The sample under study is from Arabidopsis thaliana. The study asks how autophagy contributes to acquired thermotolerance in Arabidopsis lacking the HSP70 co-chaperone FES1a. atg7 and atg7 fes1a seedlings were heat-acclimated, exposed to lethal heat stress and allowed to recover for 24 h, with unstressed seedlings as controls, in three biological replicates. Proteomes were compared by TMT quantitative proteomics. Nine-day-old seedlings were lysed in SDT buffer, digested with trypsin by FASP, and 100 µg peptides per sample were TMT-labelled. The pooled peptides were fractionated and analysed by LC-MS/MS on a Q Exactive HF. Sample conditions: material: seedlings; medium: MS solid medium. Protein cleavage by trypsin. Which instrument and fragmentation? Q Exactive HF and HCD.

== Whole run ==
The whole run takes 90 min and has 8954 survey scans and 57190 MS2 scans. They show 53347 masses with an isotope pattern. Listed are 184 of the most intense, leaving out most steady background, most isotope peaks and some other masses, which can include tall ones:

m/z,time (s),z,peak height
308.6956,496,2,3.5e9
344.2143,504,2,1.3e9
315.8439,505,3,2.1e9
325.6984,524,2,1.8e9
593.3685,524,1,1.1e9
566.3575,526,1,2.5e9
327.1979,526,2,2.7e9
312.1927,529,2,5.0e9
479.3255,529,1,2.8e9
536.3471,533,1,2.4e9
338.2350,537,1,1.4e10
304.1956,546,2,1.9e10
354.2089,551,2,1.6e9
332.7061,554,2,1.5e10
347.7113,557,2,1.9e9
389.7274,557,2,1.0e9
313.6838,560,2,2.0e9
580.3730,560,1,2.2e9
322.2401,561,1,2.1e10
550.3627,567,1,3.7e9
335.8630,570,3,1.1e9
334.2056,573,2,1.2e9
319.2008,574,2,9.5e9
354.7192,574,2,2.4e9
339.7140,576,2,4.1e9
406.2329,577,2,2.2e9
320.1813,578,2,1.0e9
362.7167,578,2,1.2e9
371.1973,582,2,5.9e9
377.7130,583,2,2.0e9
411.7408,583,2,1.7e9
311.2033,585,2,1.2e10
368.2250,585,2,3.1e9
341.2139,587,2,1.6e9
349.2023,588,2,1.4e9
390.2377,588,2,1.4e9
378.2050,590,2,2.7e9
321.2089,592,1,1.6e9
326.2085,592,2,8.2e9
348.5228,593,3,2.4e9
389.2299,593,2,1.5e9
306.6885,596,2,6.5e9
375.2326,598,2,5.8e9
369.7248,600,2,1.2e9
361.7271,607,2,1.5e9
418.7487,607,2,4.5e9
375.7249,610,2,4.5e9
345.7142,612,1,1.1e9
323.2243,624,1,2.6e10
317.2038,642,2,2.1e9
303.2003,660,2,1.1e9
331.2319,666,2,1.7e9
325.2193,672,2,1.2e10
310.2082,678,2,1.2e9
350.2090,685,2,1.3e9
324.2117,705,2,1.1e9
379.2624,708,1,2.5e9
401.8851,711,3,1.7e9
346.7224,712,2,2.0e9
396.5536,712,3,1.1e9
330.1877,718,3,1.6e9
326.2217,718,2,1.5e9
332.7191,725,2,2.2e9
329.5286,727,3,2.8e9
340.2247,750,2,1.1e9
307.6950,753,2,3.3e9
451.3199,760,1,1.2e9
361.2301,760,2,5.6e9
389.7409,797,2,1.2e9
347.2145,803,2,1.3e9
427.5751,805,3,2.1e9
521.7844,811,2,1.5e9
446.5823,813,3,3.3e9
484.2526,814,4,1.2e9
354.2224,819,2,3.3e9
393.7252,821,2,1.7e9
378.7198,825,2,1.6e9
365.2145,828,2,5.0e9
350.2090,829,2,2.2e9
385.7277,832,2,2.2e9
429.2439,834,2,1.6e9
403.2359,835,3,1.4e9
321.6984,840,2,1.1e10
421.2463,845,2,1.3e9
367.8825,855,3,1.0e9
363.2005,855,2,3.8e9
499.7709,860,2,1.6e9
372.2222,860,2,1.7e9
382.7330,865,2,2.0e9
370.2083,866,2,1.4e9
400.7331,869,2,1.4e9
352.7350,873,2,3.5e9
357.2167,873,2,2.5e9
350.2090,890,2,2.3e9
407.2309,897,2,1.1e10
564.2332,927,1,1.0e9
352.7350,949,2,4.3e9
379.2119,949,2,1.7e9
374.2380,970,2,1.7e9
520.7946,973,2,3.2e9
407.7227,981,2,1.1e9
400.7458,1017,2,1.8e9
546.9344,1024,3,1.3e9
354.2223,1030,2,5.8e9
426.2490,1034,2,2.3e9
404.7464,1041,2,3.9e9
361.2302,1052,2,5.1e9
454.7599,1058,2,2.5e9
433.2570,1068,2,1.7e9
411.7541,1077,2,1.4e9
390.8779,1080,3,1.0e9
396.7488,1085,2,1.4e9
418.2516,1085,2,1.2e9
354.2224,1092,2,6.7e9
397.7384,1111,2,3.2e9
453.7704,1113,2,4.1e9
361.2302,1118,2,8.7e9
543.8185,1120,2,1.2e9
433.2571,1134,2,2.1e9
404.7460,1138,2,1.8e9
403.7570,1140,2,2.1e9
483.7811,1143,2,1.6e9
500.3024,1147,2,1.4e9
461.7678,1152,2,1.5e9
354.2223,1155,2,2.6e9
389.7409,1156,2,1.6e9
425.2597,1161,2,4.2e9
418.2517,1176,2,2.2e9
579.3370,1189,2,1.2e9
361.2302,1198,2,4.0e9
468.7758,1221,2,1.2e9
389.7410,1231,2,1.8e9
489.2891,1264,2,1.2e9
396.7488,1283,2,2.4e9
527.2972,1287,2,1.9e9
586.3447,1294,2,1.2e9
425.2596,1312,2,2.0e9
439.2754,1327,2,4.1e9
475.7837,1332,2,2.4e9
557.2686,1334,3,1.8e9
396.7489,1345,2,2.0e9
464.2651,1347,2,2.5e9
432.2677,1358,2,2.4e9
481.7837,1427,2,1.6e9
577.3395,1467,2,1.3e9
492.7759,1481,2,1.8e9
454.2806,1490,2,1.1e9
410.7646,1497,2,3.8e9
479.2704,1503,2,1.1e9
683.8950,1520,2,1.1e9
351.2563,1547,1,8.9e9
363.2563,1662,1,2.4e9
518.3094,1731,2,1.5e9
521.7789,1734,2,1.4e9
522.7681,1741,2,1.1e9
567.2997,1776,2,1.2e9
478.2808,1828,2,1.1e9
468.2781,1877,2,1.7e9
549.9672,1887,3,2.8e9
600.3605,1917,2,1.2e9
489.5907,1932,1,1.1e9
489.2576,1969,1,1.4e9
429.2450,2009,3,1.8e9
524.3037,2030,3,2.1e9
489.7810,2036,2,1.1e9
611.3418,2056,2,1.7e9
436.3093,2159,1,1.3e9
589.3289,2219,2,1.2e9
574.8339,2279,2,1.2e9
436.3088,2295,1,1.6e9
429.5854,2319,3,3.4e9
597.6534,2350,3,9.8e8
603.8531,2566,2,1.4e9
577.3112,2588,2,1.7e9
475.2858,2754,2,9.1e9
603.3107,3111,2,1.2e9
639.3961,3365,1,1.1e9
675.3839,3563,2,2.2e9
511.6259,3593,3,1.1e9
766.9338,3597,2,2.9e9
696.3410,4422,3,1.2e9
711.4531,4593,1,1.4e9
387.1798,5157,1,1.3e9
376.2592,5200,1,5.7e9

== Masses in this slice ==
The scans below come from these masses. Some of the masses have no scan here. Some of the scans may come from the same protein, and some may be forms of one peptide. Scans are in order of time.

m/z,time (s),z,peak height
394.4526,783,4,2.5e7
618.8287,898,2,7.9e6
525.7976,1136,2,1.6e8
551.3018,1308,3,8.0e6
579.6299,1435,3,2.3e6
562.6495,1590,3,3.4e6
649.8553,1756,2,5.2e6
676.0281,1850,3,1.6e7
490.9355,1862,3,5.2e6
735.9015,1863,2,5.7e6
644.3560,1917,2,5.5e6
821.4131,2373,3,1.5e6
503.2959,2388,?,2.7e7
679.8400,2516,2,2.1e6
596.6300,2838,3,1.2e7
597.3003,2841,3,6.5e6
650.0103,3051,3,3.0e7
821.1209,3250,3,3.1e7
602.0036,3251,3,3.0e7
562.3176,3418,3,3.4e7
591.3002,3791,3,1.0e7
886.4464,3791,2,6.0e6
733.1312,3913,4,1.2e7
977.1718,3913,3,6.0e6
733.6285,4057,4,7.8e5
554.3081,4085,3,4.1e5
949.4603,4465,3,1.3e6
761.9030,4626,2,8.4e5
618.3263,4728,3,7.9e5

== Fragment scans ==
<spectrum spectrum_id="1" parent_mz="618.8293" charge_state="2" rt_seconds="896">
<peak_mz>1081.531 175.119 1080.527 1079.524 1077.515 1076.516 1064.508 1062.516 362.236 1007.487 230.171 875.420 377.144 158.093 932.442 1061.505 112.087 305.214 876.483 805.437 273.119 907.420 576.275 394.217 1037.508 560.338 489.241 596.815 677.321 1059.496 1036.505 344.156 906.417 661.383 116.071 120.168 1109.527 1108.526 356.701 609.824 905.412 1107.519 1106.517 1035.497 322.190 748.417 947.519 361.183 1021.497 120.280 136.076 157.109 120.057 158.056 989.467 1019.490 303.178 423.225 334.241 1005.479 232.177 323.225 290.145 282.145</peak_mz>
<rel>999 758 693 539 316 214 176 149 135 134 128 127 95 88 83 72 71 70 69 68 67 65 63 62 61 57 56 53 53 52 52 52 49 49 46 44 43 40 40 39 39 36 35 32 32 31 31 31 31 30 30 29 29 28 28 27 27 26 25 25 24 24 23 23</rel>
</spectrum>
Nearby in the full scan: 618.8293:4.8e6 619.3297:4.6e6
Matched peaks:
112.087  R-NH3 immonium
157.109  y1-H2O
158.093  y1-NH3
175.119  y1
273.119  y2-NH3
290.145  y2
305.214  whole tag
334.241  a1
344.156  y3-NH3
361.183  y3
362.236  b1
489.241  y5
560.338  b3
576.275  y6
609.824  parent-H2O²⁺
661.383  b4
677.321  y7
748.417  b5
805.437  b6
875.420  y9
876.483  b7
947.519  b8
Call: (tmtpro)-GPTTSGAADR
Probability correct: 99%

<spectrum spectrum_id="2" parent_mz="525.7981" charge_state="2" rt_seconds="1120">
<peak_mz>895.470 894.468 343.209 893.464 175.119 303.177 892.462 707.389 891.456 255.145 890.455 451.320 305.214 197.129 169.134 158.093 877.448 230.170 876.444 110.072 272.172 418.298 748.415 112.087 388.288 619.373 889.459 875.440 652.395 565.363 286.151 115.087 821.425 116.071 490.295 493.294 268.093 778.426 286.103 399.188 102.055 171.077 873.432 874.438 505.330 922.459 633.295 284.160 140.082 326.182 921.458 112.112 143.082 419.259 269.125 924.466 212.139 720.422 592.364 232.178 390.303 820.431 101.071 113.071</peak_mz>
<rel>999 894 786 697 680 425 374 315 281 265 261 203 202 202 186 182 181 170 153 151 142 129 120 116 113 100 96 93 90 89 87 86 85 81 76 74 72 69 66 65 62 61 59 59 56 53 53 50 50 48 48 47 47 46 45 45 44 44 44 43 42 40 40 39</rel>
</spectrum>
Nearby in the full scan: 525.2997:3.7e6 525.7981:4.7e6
Matched peaks:
112.087  R-NH3 immonium
158.093  y1-NH3
175.119  y1
255.145  y2-NH3
272.172  y2
305.214  whole tag
326.182  y3-NH3
343.209  y3
493.294  b2
592.364  b3
707.389  b4
778.426  b5
Call: (tmtpro)-STVDAPR isolated at M+1
Probability correct: 98%

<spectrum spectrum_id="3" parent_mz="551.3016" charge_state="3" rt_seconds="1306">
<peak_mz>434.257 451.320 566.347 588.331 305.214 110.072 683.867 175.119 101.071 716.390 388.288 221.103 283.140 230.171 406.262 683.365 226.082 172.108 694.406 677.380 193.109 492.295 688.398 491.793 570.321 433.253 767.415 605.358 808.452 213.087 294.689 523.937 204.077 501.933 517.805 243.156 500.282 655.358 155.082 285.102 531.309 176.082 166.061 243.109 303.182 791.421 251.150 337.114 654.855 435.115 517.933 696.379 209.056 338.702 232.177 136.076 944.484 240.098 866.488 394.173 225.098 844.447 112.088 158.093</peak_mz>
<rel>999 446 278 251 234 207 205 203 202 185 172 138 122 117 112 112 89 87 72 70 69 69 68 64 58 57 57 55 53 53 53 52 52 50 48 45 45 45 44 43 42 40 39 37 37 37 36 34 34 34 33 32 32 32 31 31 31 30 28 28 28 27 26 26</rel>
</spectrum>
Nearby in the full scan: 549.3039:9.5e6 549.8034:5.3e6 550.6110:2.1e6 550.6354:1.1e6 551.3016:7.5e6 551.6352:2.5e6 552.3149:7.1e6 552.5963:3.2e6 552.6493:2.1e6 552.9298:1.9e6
Matched peaks:
101.071  Q immonium
155.082  PG internal
243.109  QN internal
283.140  PGQ internal
305.214  whole tag
338.702  y3-H2O²⁺
406.262  a1
434.257  b1
451.320  y1
531.309  b2
566.347  y2
570.321  b3-H2O
588.331  b3
677.380  y3-NH3
688.398  a4
694.406  y3
716.390  b4
791.421  y4-NH3
808.452  y4
844.447  b5
Call: (tmtpro)-EPGQQNQDK(tmtpro)
Probability correct: 99%

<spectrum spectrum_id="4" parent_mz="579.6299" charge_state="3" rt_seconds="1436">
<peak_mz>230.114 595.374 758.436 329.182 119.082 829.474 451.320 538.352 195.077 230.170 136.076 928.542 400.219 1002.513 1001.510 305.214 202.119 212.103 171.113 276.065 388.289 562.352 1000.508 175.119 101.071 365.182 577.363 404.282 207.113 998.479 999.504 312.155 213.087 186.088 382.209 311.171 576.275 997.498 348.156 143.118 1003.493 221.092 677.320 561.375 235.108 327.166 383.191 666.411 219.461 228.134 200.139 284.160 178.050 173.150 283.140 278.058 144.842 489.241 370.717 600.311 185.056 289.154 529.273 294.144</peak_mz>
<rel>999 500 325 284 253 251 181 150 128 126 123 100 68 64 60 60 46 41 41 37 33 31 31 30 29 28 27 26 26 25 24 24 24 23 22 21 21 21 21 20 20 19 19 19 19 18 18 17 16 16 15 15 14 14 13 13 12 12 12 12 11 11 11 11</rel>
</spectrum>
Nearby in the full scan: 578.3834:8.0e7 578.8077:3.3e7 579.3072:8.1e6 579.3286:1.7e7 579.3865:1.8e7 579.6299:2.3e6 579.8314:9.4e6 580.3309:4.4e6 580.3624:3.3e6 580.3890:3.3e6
Relative to scan 1, the neutral mass is about 500.22 Da heavier. The peaks in common include that scan's y1, y5, y6 and y7.
Matched peaks:
101.071  Q immonium
175.119  y1
305.214  whole tag
404.282  b1
489.241  y5
576.275  y6
677.320  y7
Call: (tmtpro)-VTQGDGPTTSGAADR
Probability correct: 90%

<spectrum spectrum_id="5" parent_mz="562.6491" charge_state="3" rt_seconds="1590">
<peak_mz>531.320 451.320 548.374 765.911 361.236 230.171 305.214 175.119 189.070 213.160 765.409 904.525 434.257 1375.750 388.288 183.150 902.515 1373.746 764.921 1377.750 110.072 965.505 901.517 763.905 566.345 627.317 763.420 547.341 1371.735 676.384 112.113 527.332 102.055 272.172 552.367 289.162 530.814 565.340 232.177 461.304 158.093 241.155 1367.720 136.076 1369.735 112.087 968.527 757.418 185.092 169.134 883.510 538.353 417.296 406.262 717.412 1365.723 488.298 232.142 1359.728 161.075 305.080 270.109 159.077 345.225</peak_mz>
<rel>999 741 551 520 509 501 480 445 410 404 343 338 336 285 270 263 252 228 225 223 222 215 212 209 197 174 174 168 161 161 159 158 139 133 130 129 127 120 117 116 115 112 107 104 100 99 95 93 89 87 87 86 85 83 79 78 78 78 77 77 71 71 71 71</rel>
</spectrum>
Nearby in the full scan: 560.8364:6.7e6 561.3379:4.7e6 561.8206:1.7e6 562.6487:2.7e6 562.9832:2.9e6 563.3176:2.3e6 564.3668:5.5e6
Matched peaks:
102.055  E immonium
112.087  R-NH3 immonium
305.214  whole tag
361.236  y3²⁺
406.262  a1
434.257  b1
451.320  y1
547.341  b2
676.384  b3
763.420  b4
Call: (tmtpro)-ELESSDNRK(tmtpro)
Probability correct: 99%

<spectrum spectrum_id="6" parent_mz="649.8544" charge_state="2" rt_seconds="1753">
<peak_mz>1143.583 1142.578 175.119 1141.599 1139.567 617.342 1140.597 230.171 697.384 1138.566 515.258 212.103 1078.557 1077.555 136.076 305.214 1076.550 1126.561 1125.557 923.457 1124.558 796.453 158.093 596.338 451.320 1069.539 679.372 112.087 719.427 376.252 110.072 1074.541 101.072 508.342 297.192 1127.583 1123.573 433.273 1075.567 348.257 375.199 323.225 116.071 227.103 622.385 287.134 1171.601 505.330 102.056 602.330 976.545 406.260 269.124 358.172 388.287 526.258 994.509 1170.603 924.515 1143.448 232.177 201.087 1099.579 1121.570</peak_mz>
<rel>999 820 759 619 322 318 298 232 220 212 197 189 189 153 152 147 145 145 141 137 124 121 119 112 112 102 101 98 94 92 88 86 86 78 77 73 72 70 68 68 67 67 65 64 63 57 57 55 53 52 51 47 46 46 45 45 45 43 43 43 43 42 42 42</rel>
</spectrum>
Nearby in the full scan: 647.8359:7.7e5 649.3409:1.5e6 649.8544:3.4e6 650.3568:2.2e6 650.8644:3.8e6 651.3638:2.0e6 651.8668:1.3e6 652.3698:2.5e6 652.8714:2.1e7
Matched peaks:
101.072  Q immonium
102.056  E immonium
112.087  R-NH3 immonium
136.076  Y immonium
158.093  y1-NH3
175.119  y1
287.134  y2-NH3
305.214  whole tag
348.257  a1
358.172  y3-NH3
375.199  y3
376.252  b1
433.273  b2
596.338  b3
602.330  y5
679.372  b4-H2O
697.384  b4
796.453  b5
923.457  y8
924.515  b6
Call: (tmtpro)-AGYTVQAER
Probability correct: 99%

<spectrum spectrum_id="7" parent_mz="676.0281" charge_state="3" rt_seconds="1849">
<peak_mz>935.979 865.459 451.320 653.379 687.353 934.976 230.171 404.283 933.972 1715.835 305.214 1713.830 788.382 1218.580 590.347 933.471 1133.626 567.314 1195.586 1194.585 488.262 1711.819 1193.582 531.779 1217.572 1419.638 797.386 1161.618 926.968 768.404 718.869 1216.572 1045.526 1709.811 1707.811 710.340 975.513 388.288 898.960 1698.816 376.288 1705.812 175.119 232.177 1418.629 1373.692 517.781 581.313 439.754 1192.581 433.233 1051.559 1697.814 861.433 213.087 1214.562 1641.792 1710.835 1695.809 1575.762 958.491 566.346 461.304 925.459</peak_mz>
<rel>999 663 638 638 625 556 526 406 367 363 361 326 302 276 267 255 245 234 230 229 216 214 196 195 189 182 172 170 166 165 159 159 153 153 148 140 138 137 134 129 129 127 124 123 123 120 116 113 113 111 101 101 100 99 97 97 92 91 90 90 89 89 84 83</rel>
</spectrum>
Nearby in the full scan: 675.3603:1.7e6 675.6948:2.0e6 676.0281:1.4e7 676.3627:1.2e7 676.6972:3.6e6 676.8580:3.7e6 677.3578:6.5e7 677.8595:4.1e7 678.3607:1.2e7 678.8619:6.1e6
Matched peaks:
305.214  whole tag
376.288  a1
404.283  b1
433.233  y5²⁺
451.320  y1
461.304  b2
488.262  b6²⁺
531.779  b7²⁺
566.346  y2
581.313  b8²⁺
590.347  b3
653.379  y3
687.353  b10²⁺
718.869  y10²⁺
768.404  y4
788.382  b12²⁺
865.459  y5
958.491  b6-NH3
975.513  b6
1045.526  b7-NH3
1051.559  y7
1133.626  a8
1161.618  b8
1373.692  b10
1575.762  b12
Call: (tmtpro)-VGENRDSVPDSDK(tmtpro)
Probability correct: 99%

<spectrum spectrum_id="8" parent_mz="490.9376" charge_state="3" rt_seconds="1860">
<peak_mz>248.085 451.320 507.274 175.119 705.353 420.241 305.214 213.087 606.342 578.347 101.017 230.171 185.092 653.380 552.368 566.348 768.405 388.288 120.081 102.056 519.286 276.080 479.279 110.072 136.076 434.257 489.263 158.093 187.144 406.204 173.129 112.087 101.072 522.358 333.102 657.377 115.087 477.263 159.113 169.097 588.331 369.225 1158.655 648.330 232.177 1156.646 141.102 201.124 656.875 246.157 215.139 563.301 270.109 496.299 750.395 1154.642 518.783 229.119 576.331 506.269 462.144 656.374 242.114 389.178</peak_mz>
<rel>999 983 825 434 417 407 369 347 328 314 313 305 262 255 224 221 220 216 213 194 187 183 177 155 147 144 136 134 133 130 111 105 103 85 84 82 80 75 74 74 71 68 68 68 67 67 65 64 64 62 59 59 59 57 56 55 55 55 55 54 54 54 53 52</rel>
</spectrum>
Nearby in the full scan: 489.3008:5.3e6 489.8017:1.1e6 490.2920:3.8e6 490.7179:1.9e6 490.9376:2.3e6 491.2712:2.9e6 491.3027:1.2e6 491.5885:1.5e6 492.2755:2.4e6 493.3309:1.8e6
Against scan 7, this peptide measures about 555.27 Da lighter. Recurring here: that scan's y1, y2, y3 and y4. Shifted by that mass: scan 7's b6 to 420.241 (b1 here), b8 to 606.342 (b3 here).
Matched peaks:
305.214  whole tag
420.241  b1
451.320  y1
479.279  a2
489.263  b2-H2O
507.274  b2
566.348  y2
578.347  a3
588.331  b3-H2O
606.342  b3
653.380  y3
750.395  y4-H2O
768.405  y4
Call: (tmtpro)-DSVPDSDK(tmtpro)
Probability correct: 99%

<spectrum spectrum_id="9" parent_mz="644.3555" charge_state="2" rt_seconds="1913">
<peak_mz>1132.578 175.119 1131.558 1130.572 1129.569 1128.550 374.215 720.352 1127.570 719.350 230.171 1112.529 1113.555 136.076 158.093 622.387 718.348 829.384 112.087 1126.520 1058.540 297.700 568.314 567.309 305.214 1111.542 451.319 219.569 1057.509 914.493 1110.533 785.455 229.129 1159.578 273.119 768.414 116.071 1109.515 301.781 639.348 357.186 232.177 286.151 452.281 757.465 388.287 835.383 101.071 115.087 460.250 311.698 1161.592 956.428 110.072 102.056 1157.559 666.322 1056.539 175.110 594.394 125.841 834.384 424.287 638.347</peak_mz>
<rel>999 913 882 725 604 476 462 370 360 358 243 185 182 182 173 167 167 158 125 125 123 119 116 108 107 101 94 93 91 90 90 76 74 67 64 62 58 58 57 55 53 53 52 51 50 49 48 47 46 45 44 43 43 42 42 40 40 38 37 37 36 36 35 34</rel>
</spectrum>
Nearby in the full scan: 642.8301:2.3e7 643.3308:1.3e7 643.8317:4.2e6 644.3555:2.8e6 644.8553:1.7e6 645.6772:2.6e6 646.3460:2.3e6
Matched peaks:
101.071  Q immonium
102.056  E immonium
112.087  R-NH3 immonium
136.076  Y immonium
158.093  y1-NH3
175.119  y1
229.129  y2-NH3
305.214  whole tag
357.186  y3-NH3
374.215  y3
424.287  a1
452.281  b1
785.455  b4
914.493  b5
Call: (tmtpro)-FLYGEQAR
Probability correct: 25%
Lower-ranked matches: (tmtpro)-FLGYEQAR, probability 15%; something else, probability 60%
These differ by one swap of neighbours.

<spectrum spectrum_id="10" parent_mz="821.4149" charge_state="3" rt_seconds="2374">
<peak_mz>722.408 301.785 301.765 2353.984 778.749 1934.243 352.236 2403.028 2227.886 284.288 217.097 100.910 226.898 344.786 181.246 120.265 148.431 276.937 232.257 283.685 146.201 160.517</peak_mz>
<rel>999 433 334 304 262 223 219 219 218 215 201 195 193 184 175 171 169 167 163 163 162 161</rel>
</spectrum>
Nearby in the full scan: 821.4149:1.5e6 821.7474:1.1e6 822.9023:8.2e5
Matched peaks: no assignments
Call: unidentified

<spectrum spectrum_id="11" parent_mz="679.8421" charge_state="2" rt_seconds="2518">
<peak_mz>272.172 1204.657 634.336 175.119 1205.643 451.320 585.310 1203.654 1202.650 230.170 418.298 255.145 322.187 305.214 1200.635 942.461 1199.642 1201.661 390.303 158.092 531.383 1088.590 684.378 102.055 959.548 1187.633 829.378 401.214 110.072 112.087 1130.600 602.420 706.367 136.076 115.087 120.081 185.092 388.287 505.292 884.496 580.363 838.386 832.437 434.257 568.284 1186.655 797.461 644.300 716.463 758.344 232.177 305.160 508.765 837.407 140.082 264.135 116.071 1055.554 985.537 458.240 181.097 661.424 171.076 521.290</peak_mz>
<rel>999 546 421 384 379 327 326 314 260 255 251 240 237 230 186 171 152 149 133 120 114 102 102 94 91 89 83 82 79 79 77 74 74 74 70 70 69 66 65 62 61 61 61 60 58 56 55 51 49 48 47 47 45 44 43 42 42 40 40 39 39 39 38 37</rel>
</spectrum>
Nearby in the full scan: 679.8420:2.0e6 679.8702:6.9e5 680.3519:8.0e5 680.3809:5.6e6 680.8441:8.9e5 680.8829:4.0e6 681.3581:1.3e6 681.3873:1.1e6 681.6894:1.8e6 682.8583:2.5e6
Matched peaks:
102.055  E immonium
112.087  R-NH3 immonium
120.081  F immonium
158.092  y1-NH3
175.119  y1
305.160  y2-NH3
305.214  whole tag
322.187  y2
521.290  b2
706.367  b4
837.407  b5
838.386  y7
Call: (tmtpro)-SEQGMAEFR
Probability correct: 90%
Likely also present: (tmtpro)-ILANGGEEPR, 2+, precursor 680.38. Ions: y2 272.172, y3 401.214, b2 531.383, b3 602.420, y6 644.300, b4 716.463, y7 758.344, y8 829.378, y9 942.461, b7 959.548, b8 1088.590

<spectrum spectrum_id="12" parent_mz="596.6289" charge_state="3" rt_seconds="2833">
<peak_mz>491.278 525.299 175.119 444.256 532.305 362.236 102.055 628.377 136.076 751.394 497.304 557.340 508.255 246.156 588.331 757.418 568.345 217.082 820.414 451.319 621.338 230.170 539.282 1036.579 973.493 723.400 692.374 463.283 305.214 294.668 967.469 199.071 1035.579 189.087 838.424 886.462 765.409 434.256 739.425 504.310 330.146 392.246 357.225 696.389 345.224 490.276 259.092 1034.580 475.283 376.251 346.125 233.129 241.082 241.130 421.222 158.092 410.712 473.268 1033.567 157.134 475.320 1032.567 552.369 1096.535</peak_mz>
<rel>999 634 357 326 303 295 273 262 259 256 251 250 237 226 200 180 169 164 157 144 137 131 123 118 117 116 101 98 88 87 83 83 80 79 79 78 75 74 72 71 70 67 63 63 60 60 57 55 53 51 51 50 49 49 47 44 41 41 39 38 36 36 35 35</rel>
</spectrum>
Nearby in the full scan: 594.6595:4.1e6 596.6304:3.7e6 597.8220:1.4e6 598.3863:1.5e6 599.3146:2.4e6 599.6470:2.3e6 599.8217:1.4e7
Matched peaks:
102.055  E immonium
136.076  Y immonium
158.092  y1-NH3
175.119  y1
305.214  whole tag
346.125  SEE internal
357.225  y3-CH4SO
362.236  b1
421.222  y3
444.256  y4-CH4SO
463.283  a2
473.268  b2-H2O
491.278  b2
508.255  y4
557.340  y5-CH4SO
588.331  b3
621.338  y5
628.377  y6-CH4SO
692.374  y6
723.400  a4
751.394  b4
757.418  y7-CH4SO
820.414  b5-H2O
838.424  b5
886.462  y8-CH4SO
967.469  b6
973.493  y9-CH4SO
Call: (tmtpro)-GEPYSEEAISVM(ox)R
Probability correct: 90%

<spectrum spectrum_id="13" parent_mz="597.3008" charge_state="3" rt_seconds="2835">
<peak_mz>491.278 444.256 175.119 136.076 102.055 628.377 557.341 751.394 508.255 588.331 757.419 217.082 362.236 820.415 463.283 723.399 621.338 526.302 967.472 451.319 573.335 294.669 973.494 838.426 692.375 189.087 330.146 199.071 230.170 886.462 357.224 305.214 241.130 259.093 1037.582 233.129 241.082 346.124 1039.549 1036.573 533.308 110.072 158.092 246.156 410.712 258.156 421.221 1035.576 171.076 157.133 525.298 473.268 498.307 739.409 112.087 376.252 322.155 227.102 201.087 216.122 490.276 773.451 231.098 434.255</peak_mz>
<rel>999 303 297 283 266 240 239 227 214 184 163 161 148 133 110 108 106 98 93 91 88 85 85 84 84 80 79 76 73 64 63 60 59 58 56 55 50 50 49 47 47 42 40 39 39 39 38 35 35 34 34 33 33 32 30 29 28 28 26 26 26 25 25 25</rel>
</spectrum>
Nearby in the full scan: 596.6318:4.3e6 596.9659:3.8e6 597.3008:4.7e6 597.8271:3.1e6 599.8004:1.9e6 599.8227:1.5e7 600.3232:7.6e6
Matched peaks:
102.055  E immonium
112.087  R-NH3 immonium
136.076  Y immonium
158.092  y1-NH3
175.119  y1
189.087  SE-CO internal
199.071  SE-H2O internal
201.087  EA internal
217.082  SE internal
227.102  EP internal
231.098  EE-CO internal
241.082  EE-H2O internal
258.156  y2-CH4SO
259.093  EE internal
305.214  whole tag
322.155  y2
346.124  SEE internal
357.224  y3-CH4SO
362.236  b1
421.221  y3
444.256  y4-CH4SO
463.283  a2
473.268  b2-H2O
491.278  b2
508.255  y4
557.341  y5-CH4SO
588.331  b3
621.338  y5
628.377  y6-CH4SO
692.375  y6
723.399  a4
751.394  b4
757.419  y7-CH4SO
820.415  b5-H2O
838.426  b5
886.462  y8-CH4SO
967.472  b6
973.494  y9-CH4SO
Call: (tmtpro)-GEPYSEEAISVM(ox)R isolated at M+2
Probability correct: 99%

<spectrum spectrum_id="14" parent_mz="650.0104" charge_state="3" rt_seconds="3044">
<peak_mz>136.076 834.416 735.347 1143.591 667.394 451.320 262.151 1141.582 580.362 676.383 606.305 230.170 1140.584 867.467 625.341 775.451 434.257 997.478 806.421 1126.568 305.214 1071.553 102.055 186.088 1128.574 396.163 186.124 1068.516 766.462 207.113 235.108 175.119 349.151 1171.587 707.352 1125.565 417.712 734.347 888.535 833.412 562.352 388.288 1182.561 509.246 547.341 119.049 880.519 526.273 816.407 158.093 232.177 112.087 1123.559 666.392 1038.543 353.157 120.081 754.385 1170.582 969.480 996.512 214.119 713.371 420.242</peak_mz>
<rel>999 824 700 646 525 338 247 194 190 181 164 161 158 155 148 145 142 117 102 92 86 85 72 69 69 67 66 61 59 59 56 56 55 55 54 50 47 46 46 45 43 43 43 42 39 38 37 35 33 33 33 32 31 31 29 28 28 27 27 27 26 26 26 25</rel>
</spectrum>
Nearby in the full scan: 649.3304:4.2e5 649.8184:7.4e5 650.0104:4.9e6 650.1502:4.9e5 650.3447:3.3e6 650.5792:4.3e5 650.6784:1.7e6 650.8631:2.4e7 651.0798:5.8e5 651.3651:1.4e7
Matched peaks:
102.055  E immonium
136.076  Y immonium
158.093  AN-CO internal
186.088  AN internal
186.124  NV-CO internal
207.113  YA-CO internal
214.119  NV internal
235.108  YA internal
305.214  whole tag
349.151  YAN internal
434.257  b1
451.320  y1
562.352  y2-H2O
580.362  y2
606.305  b3
667.394  y3
707.352  a4
735.347  b4
766.462  y4
806.421  a5
816.407  b5-H2O
834.416  b5
969.480  a6
997.478  b6
1068.516  b7
1182.561  b8
Call: (tmtpro)-EGDEVYANVSEK(tmtpro)
Probability correct: 99%

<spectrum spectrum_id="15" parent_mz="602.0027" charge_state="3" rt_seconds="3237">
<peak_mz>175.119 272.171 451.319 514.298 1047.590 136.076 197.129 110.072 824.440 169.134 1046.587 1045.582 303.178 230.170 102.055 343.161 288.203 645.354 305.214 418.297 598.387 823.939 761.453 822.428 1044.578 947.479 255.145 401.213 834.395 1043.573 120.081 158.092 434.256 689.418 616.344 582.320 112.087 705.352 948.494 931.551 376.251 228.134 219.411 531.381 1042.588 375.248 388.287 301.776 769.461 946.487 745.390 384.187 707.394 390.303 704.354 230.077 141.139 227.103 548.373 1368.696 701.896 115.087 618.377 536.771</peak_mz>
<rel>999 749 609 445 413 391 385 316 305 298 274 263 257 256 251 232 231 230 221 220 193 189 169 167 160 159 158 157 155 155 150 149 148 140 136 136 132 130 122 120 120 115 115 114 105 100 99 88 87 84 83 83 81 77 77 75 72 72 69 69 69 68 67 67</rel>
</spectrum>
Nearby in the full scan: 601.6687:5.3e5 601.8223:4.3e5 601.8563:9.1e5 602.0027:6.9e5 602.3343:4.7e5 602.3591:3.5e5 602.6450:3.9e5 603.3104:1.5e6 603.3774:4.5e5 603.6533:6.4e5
Matched peaks:
102.055  E immonium
112.087  R-NH3 immonium
158.092  y1-NH3
175.119  y1
305.214  whole tag
384.187  y3-NH3
390.303  a1
401.213  y3
418.297  b1
514.298  y4
531.381  b2
536.771  y9²⁺
645.354  b9²⁺
701.896  b10²⁺
Call: (tmtpro)-ILAESAREDLPER isolated at M+1
Probability correct: 95%

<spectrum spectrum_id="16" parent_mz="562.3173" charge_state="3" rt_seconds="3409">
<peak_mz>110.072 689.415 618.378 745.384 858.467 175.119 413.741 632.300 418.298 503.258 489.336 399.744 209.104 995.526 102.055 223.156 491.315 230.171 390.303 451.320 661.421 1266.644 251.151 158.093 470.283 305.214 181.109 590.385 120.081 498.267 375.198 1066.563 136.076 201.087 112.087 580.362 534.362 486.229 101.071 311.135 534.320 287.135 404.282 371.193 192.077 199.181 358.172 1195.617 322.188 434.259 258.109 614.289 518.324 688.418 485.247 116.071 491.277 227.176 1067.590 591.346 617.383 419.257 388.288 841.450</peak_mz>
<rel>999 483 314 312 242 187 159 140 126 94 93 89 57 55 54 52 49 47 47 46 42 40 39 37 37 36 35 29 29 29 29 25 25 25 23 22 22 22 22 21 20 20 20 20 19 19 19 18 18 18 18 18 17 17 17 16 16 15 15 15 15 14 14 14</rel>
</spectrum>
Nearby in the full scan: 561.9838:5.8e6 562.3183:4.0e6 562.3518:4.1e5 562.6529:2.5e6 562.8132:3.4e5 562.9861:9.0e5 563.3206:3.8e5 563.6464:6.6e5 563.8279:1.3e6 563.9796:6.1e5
Matched peaks:
101.071  Q immonium
102.055  E immonium
110.072  H immonium
112.087  R-NH3 immonium
158.093  y1-NH3
175.119  y1
181.109  AH-CO internal
199.181  LL-CO internal
201.087  AE internal
209.104  AH internal
223.156  HL-CO internal
227.176  LL internal
251.151  HL internal
258.109  EQ internal
287.135  y2-NH3
305.214  whole tag
322.188  AHL internal
358.172  y3-NH3
371.193  LEQ internal
375.198  y3
390.303  a1
413.741  b5²⁺
418.298  b1
470.283  b6²⁺
485.247  y4-H2O
486.229  y4-NH3
489.336  b2
498.267  y8²⁺
503.258  y4
590.385  a3
591.346  b8²⁺
614.289  y5-H2O
618.378  b3
632.300  y5
661.421  a4
689.415  b4
745.384  y6
858.467  y7
995.526  y8
1066.563  y9
1195.617  y10
1266.644  y11
Call: (tmtpro)-IAEAHLLEQAER isolated at M+1
Probability correct: 99%

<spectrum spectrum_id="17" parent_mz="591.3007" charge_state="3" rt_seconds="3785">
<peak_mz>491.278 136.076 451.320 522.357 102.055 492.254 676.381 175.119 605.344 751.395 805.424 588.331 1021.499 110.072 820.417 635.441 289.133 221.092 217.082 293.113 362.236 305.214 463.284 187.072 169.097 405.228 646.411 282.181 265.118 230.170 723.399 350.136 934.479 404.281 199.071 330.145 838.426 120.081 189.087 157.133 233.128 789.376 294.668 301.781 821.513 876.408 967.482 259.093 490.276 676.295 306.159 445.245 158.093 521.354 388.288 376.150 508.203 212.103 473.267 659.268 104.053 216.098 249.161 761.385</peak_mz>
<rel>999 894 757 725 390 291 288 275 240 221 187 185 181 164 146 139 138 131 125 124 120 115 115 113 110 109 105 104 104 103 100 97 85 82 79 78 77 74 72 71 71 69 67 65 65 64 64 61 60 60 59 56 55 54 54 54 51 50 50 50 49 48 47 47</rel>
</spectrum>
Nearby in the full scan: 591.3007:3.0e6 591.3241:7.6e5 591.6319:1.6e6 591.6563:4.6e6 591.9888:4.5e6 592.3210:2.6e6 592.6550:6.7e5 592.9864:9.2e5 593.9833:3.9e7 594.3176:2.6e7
Against scan 12, this peptide measures about 15.98 Da lighter. Shared peaks include that scan's b1, b2, b3, b4, b5 and y1. Moved by the same mass: that scan's y3 to 405.228, y5 to 605.344, y6 to 676.381.
Matched peaks:
102.055  E immonium
104.053  M immonium
136.076  Y immonium
158.093  y1-NH3
175.119  y1
189.087  SE-CO internal
199.071  SE-H2O internal
217.082  SE internal
259.093  EE internal
289.133  y2-NH3
305.214  whole tag
306.159  y2
362.236  b1
405.228  y3
463.284  a2
473.267  b2-H2O
491.278  b2
492.254  y4
588.331  b3
605.344  y5
676.381  y6
723.399  a4
751.395  b4
805.424  y7
820.417  b5-H2O
838.426  b5
1021.499  y9
Call: (tmtpro)-GEPYSEEAISVMR
Probability correct: 99%

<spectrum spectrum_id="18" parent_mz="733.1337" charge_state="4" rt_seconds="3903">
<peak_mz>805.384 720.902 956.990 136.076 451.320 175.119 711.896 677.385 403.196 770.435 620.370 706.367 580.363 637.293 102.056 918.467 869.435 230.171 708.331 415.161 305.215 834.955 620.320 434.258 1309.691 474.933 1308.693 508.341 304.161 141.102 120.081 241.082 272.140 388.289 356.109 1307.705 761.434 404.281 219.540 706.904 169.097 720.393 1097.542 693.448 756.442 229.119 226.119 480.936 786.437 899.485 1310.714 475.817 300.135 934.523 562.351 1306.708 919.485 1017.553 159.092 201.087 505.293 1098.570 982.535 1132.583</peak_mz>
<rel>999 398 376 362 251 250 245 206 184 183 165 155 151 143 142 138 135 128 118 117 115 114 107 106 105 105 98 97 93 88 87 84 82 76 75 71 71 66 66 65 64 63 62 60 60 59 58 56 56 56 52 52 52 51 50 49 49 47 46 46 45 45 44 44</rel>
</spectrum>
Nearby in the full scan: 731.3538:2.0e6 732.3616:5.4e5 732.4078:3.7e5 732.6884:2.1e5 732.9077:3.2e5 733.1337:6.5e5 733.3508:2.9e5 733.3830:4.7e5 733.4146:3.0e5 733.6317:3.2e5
Matched peaks:
102.056  E immonium
120.081  F immonium
141.102  PA-CO internal
169.097  PA internal
175.119  y1
226.119  PAG internal
229.119  VE internal
304.161  y2
305.215  whole tag
403.196  y7²⁺
475.817  b3²⁺
637.293  y5
677.385  b7²⁺
708.331  y6
711.896  b8-H2O²⁺
720.902  b8²⁺
761.434  b9-H2O²⁺
770.435  b9²⁺
805.384  y7
834.955  b10²⁺
899.485  b11²⁺
918.467  y8
956.990  b12²⁺
Call: (tmtpro)-K(tmtpro)VNSSDNSVEEDVIPAGFEER
Probability correct: 99%

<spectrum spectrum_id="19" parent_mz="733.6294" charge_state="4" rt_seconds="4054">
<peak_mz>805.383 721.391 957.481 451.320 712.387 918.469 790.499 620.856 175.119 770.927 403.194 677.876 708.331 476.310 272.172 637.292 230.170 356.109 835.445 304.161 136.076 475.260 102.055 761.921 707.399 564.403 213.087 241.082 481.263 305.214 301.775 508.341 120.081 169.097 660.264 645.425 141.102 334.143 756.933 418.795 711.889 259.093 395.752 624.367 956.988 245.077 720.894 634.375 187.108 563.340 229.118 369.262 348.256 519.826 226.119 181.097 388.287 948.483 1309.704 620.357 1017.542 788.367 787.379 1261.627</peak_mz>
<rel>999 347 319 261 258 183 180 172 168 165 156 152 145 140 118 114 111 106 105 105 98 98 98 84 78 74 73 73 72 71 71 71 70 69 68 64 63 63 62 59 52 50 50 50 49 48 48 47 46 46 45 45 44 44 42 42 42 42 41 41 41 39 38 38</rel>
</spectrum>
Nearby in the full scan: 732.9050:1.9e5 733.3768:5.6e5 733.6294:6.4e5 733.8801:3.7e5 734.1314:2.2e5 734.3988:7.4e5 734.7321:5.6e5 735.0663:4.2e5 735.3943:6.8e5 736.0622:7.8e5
Matched peaks:
102.055  E immonium
120.081  F immonium
141.102  PA-CO internal
169.097  PA internal
175.119  y1
187.108  SV internal
226.119  PAG internal
229.118  VE internal
241.082  EE-H2O internal
245.077  ED internal
259.093  EE internal
304.161  y2
305.214  whole tag
369.262  b1²⁺
403.194  y7²⁺
418.795  b2²⁺
476.310  b3²⁺
519.826  b4²⁺
563.340  b5²⁺
620.856  b6²⁺
637.292  y5
677.876  b7²⁺
708.331  y6
712.387  b8-H2O²⁺
721.391  b8²⁺
761.921  b9-H2O²⁺
770.927  b9²⁺
787.379  y7-H2O
805.383  y7
835.445  b10²⁺
918.469  y8
948.483  b12-H2O²⁺
957.481  b12²⁺
1017.542  y9
Call: (tmtpro)-K(tmtpro)VN(deam)SSDNSVEEDVIPAGFEER isolated at M+1
Probability correct: 90%

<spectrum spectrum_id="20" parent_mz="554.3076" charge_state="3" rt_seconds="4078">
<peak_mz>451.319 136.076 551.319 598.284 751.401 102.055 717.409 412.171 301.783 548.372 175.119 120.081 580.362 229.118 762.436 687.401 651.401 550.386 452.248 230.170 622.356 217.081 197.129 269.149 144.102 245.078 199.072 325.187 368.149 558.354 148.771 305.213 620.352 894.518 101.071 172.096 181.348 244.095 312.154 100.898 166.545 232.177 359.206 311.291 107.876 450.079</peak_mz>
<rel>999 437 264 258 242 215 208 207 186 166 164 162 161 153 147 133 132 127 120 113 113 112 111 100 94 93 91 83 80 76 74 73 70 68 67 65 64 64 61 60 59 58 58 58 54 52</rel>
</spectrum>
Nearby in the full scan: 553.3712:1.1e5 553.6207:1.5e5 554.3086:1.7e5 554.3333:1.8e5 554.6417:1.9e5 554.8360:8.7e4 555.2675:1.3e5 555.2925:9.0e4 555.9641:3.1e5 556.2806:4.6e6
Matched peaks: no assignments
Call: not identified

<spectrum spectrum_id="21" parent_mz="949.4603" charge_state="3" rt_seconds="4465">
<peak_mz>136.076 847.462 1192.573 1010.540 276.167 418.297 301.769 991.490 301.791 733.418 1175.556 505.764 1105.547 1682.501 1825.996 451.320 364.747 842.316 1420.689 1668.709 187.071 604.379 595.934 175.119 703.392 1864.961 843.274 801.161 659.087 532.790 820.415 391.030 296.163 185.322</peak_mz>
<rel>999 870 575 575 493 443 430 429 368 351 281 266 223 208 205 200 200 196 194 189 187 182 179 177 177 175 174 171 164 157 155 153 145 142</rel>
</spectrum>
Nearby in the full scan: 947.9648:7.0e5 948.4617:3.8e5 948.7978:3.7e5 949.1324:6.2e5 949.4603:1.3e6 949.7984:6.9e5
Matched peaks:
136.076  Y immonium
175.119  y1
187.071  EG internal
276.167  y2
418.297  b1
604.379  b2
733.418  b3
820.415  y7
847.462  b4
991.490  y9
1010.540  b5
1192.573  y11
1420.689  y13
Call: (tmtpro)-IWENYVEGEEVSNGNTNTVETR isolated at M+2
Probability correct: 98%

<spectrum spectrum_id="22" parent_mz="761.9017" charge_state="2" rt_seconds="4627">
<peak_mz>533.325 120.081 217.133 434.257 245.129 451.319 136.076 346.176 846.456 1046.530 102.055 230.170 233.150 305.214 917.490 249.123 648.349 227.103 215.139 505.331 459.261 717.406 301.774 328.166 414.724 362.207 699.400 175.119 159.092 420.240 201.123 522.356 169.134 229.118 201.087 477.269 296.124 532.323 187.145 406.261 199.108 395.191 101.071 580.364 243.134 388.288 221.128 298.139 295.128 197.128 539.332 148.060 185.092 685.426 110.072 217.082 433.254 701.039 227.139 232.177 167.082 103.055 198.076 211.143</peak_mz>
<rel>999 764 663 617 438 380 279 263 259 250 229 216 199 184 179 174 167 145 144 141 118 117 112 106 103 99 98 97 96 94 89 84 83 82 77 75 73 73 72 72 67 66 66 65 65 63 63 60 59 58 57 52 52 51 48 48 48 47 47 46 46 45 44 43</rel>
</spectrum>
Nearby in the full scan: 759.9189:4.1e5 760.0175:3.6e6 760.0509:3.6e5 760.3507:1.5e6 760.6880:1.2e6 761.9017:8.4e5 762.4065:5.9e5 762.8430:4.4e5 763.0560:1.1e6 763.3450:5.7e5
Matched peaks:
102.055  E immonium
120.081  F immonium
167.082  PS-H2O internal
169.134  VP-CO internal
185.092  PS internal
197.128  VP internal
199.108  EP-CO internal
201.087  EA internal
215.139  y2-H2O
217.082  SE internal
217.133  PF-CO internal
221.128  FT-CO internal
227.103  EP internal
233.150  y2
245.129  PF internal
249.123  FT internal
298.139  AEP internal
305.214  whole tag
328.166  PFT-H2O internal
346.176  PFT internal
362.207  y3-H2O
406.261  a1
434.257  b1
459.261  y4-H2O
477.269  y4
505.331  a2
533.325  b2
699.400  b4-H2O
717.406  b4
846.456  b5
917.490  b6
1046.530  b7
Call: (tmtpro)-EVPSEAEPFTL
Probability correct: 90%

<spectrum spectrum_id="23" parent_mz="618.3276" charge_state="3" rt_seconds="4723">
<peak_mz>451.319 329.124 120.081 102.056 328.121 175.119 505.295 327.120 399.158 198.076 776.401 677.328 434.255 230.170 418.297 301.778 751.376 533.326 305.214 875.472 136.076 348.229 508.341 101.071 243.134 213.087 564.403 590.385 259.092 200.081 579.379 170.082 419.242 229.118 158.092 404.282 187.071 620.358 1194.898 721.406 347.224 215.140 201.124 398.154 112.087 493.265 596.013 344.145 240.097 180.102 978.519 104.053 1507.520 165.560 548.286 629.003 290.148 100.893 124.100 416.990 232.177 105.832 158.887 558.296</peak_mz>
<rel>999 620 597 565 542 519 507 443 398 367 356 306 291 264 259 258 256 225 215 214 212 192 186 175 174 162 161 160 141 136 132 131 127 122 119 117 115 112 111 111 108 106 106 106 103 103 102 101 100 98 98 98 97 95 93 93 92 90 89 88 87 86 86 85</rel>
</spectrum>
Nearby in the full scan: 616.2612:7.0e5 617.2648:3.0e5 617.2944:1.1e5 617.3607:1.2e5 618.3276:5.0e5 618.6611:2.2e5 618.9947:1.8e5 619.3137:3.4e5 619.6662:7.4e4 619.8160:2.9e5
Matched peaks:
101.071  Q immonium
102.056  E immonium
104.053  M immonium
112.087  R-NH3 immonium
158.092  y1-NH3
175.119  y1
305.214  whole tag
418.297  b1
419.242  y3
493.265  y8-H2O²⁺
533.326  b2
548.286  y4
620.358  b3
677.328  y5
721.406  b4
776.401  y6
875.472  y7
Call: (tmtpro)-LDSTEQVVEEIMR
Probability correct: 99%

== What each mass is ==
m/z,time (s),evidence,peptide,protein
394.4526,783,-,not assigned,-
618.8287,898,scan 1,(tmtpro)-GPTTSGAADR,TSN1
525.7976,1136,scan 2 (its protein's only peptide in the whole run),(tmtpro)-STVDAPR isolated at M+1,hypothetical protein (A0A7G2FAW0) (rests on one peptide)
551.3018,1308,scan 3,(tmtpro)-EPGQQNQDK(tmtpro),TSN1
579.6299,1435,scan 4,(tmtpro)-VTQGDGPTTSGAADR,TSN1
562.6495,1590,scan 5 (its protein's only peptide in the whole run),(tmtpro)-ELESSDNRK(tmtpro),UMP-CMP kinase (A0A7G2F3I3) (rests on one peptide)
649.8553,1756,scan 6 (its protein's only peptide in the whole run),(tmtpro)-AGYTVQAER,NRPA2 (rests on one peptide)
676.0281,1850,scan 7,(tmtpro)-VGENRDSVPDSDK(tmtpro),UGT89C1
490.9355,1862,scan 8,(tmtpro)-DSVPDSDK(tmtpro),UGT89C1
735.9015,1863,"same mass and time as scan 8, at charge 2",(tmtpro)-DSVPDSDK(tmtpro),UGT89C1
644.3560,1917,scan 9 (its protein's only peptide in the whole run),(tmtpro)-FLYGEQAR (only a guess),"CYP59, if the peptide is right (rests on one peptide)"
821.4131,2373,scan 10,not assigned,-
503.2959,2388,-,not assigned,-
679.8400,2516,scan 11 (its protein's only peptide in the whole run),(tmtpro)-SEQGMAEFR,THE1 (rests on one peptide)
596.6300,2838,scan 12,(tmtpro)-GEPYSEEAISVM(ox)R,TSN1
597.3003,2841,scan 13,(tmtpro)-GEPYSEEAISVM(ox)R isolated at M+2,TSN1
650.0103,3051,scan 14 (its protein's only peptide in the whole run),(tmtpro)-EGDEVYANVSEK(tmtpro),AOR (rests on one peptide)
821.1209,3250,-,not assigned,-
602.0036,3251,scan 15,(tmtpro)-ILAESAREDLPER isolated at M+1,UGT89C1
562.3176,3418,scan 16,(tmtpro)-IAEAHLLEQAER isolated at M+1,TSN1
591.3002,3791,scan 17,(tmtpro)-GEPYSEEAISVMR,TSN1
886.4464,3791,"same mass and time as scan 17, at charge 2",(tmtpro)-GEPYSEEAISVMR,TSN1
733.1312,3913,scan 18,(tmtpro)-K(tmtpro)VNSSDNSVEEDVIPAGFEER,UGT89C1
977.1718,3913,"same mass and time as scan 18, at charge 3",(tmtpro)-K(tmtpro)VNSSDNSVEEDVIPAGFEER,UGT89C1
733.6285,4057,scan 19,(tmtpro)-K(tmtpro)VN(deam)SSDNSVEEDVIPAGFEER isolated at M+1,UGT89C1
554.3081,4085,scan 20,not assigned,-
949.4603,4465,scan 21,(tmtpro)-IWENYVEGEEVSNGNTNTVETR isolated at M+2,TSN1
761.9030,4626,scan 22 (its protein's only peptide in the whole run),(tmtpro)-EVPSEAEPFTL,VSR7 (rests on one peptide)
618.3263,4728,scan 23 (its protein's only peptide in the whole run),(tmtpro)-LDSTEQVVEEIMR,PIRL4 (rests on one peptide)

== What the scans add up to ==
- Scans 1, 3, 4, 12, 13, 16, 17 and 21: 6 peptides of Ribonuclease TUDOR 1 (TSN1, Q8VZG7). These scans cover residues 118-126, 460-474, 626-638, 691-702 and 711-732 of its 991 residues.
- Scans 7, 8, 15, 18 and 19: 4 peptides of Flavonol 7-O-rhamnosyltransferase (UGT89C1, Q9LNE6). These scans cover residues 283-303, 374-386 and 390-402 of its 435 residues.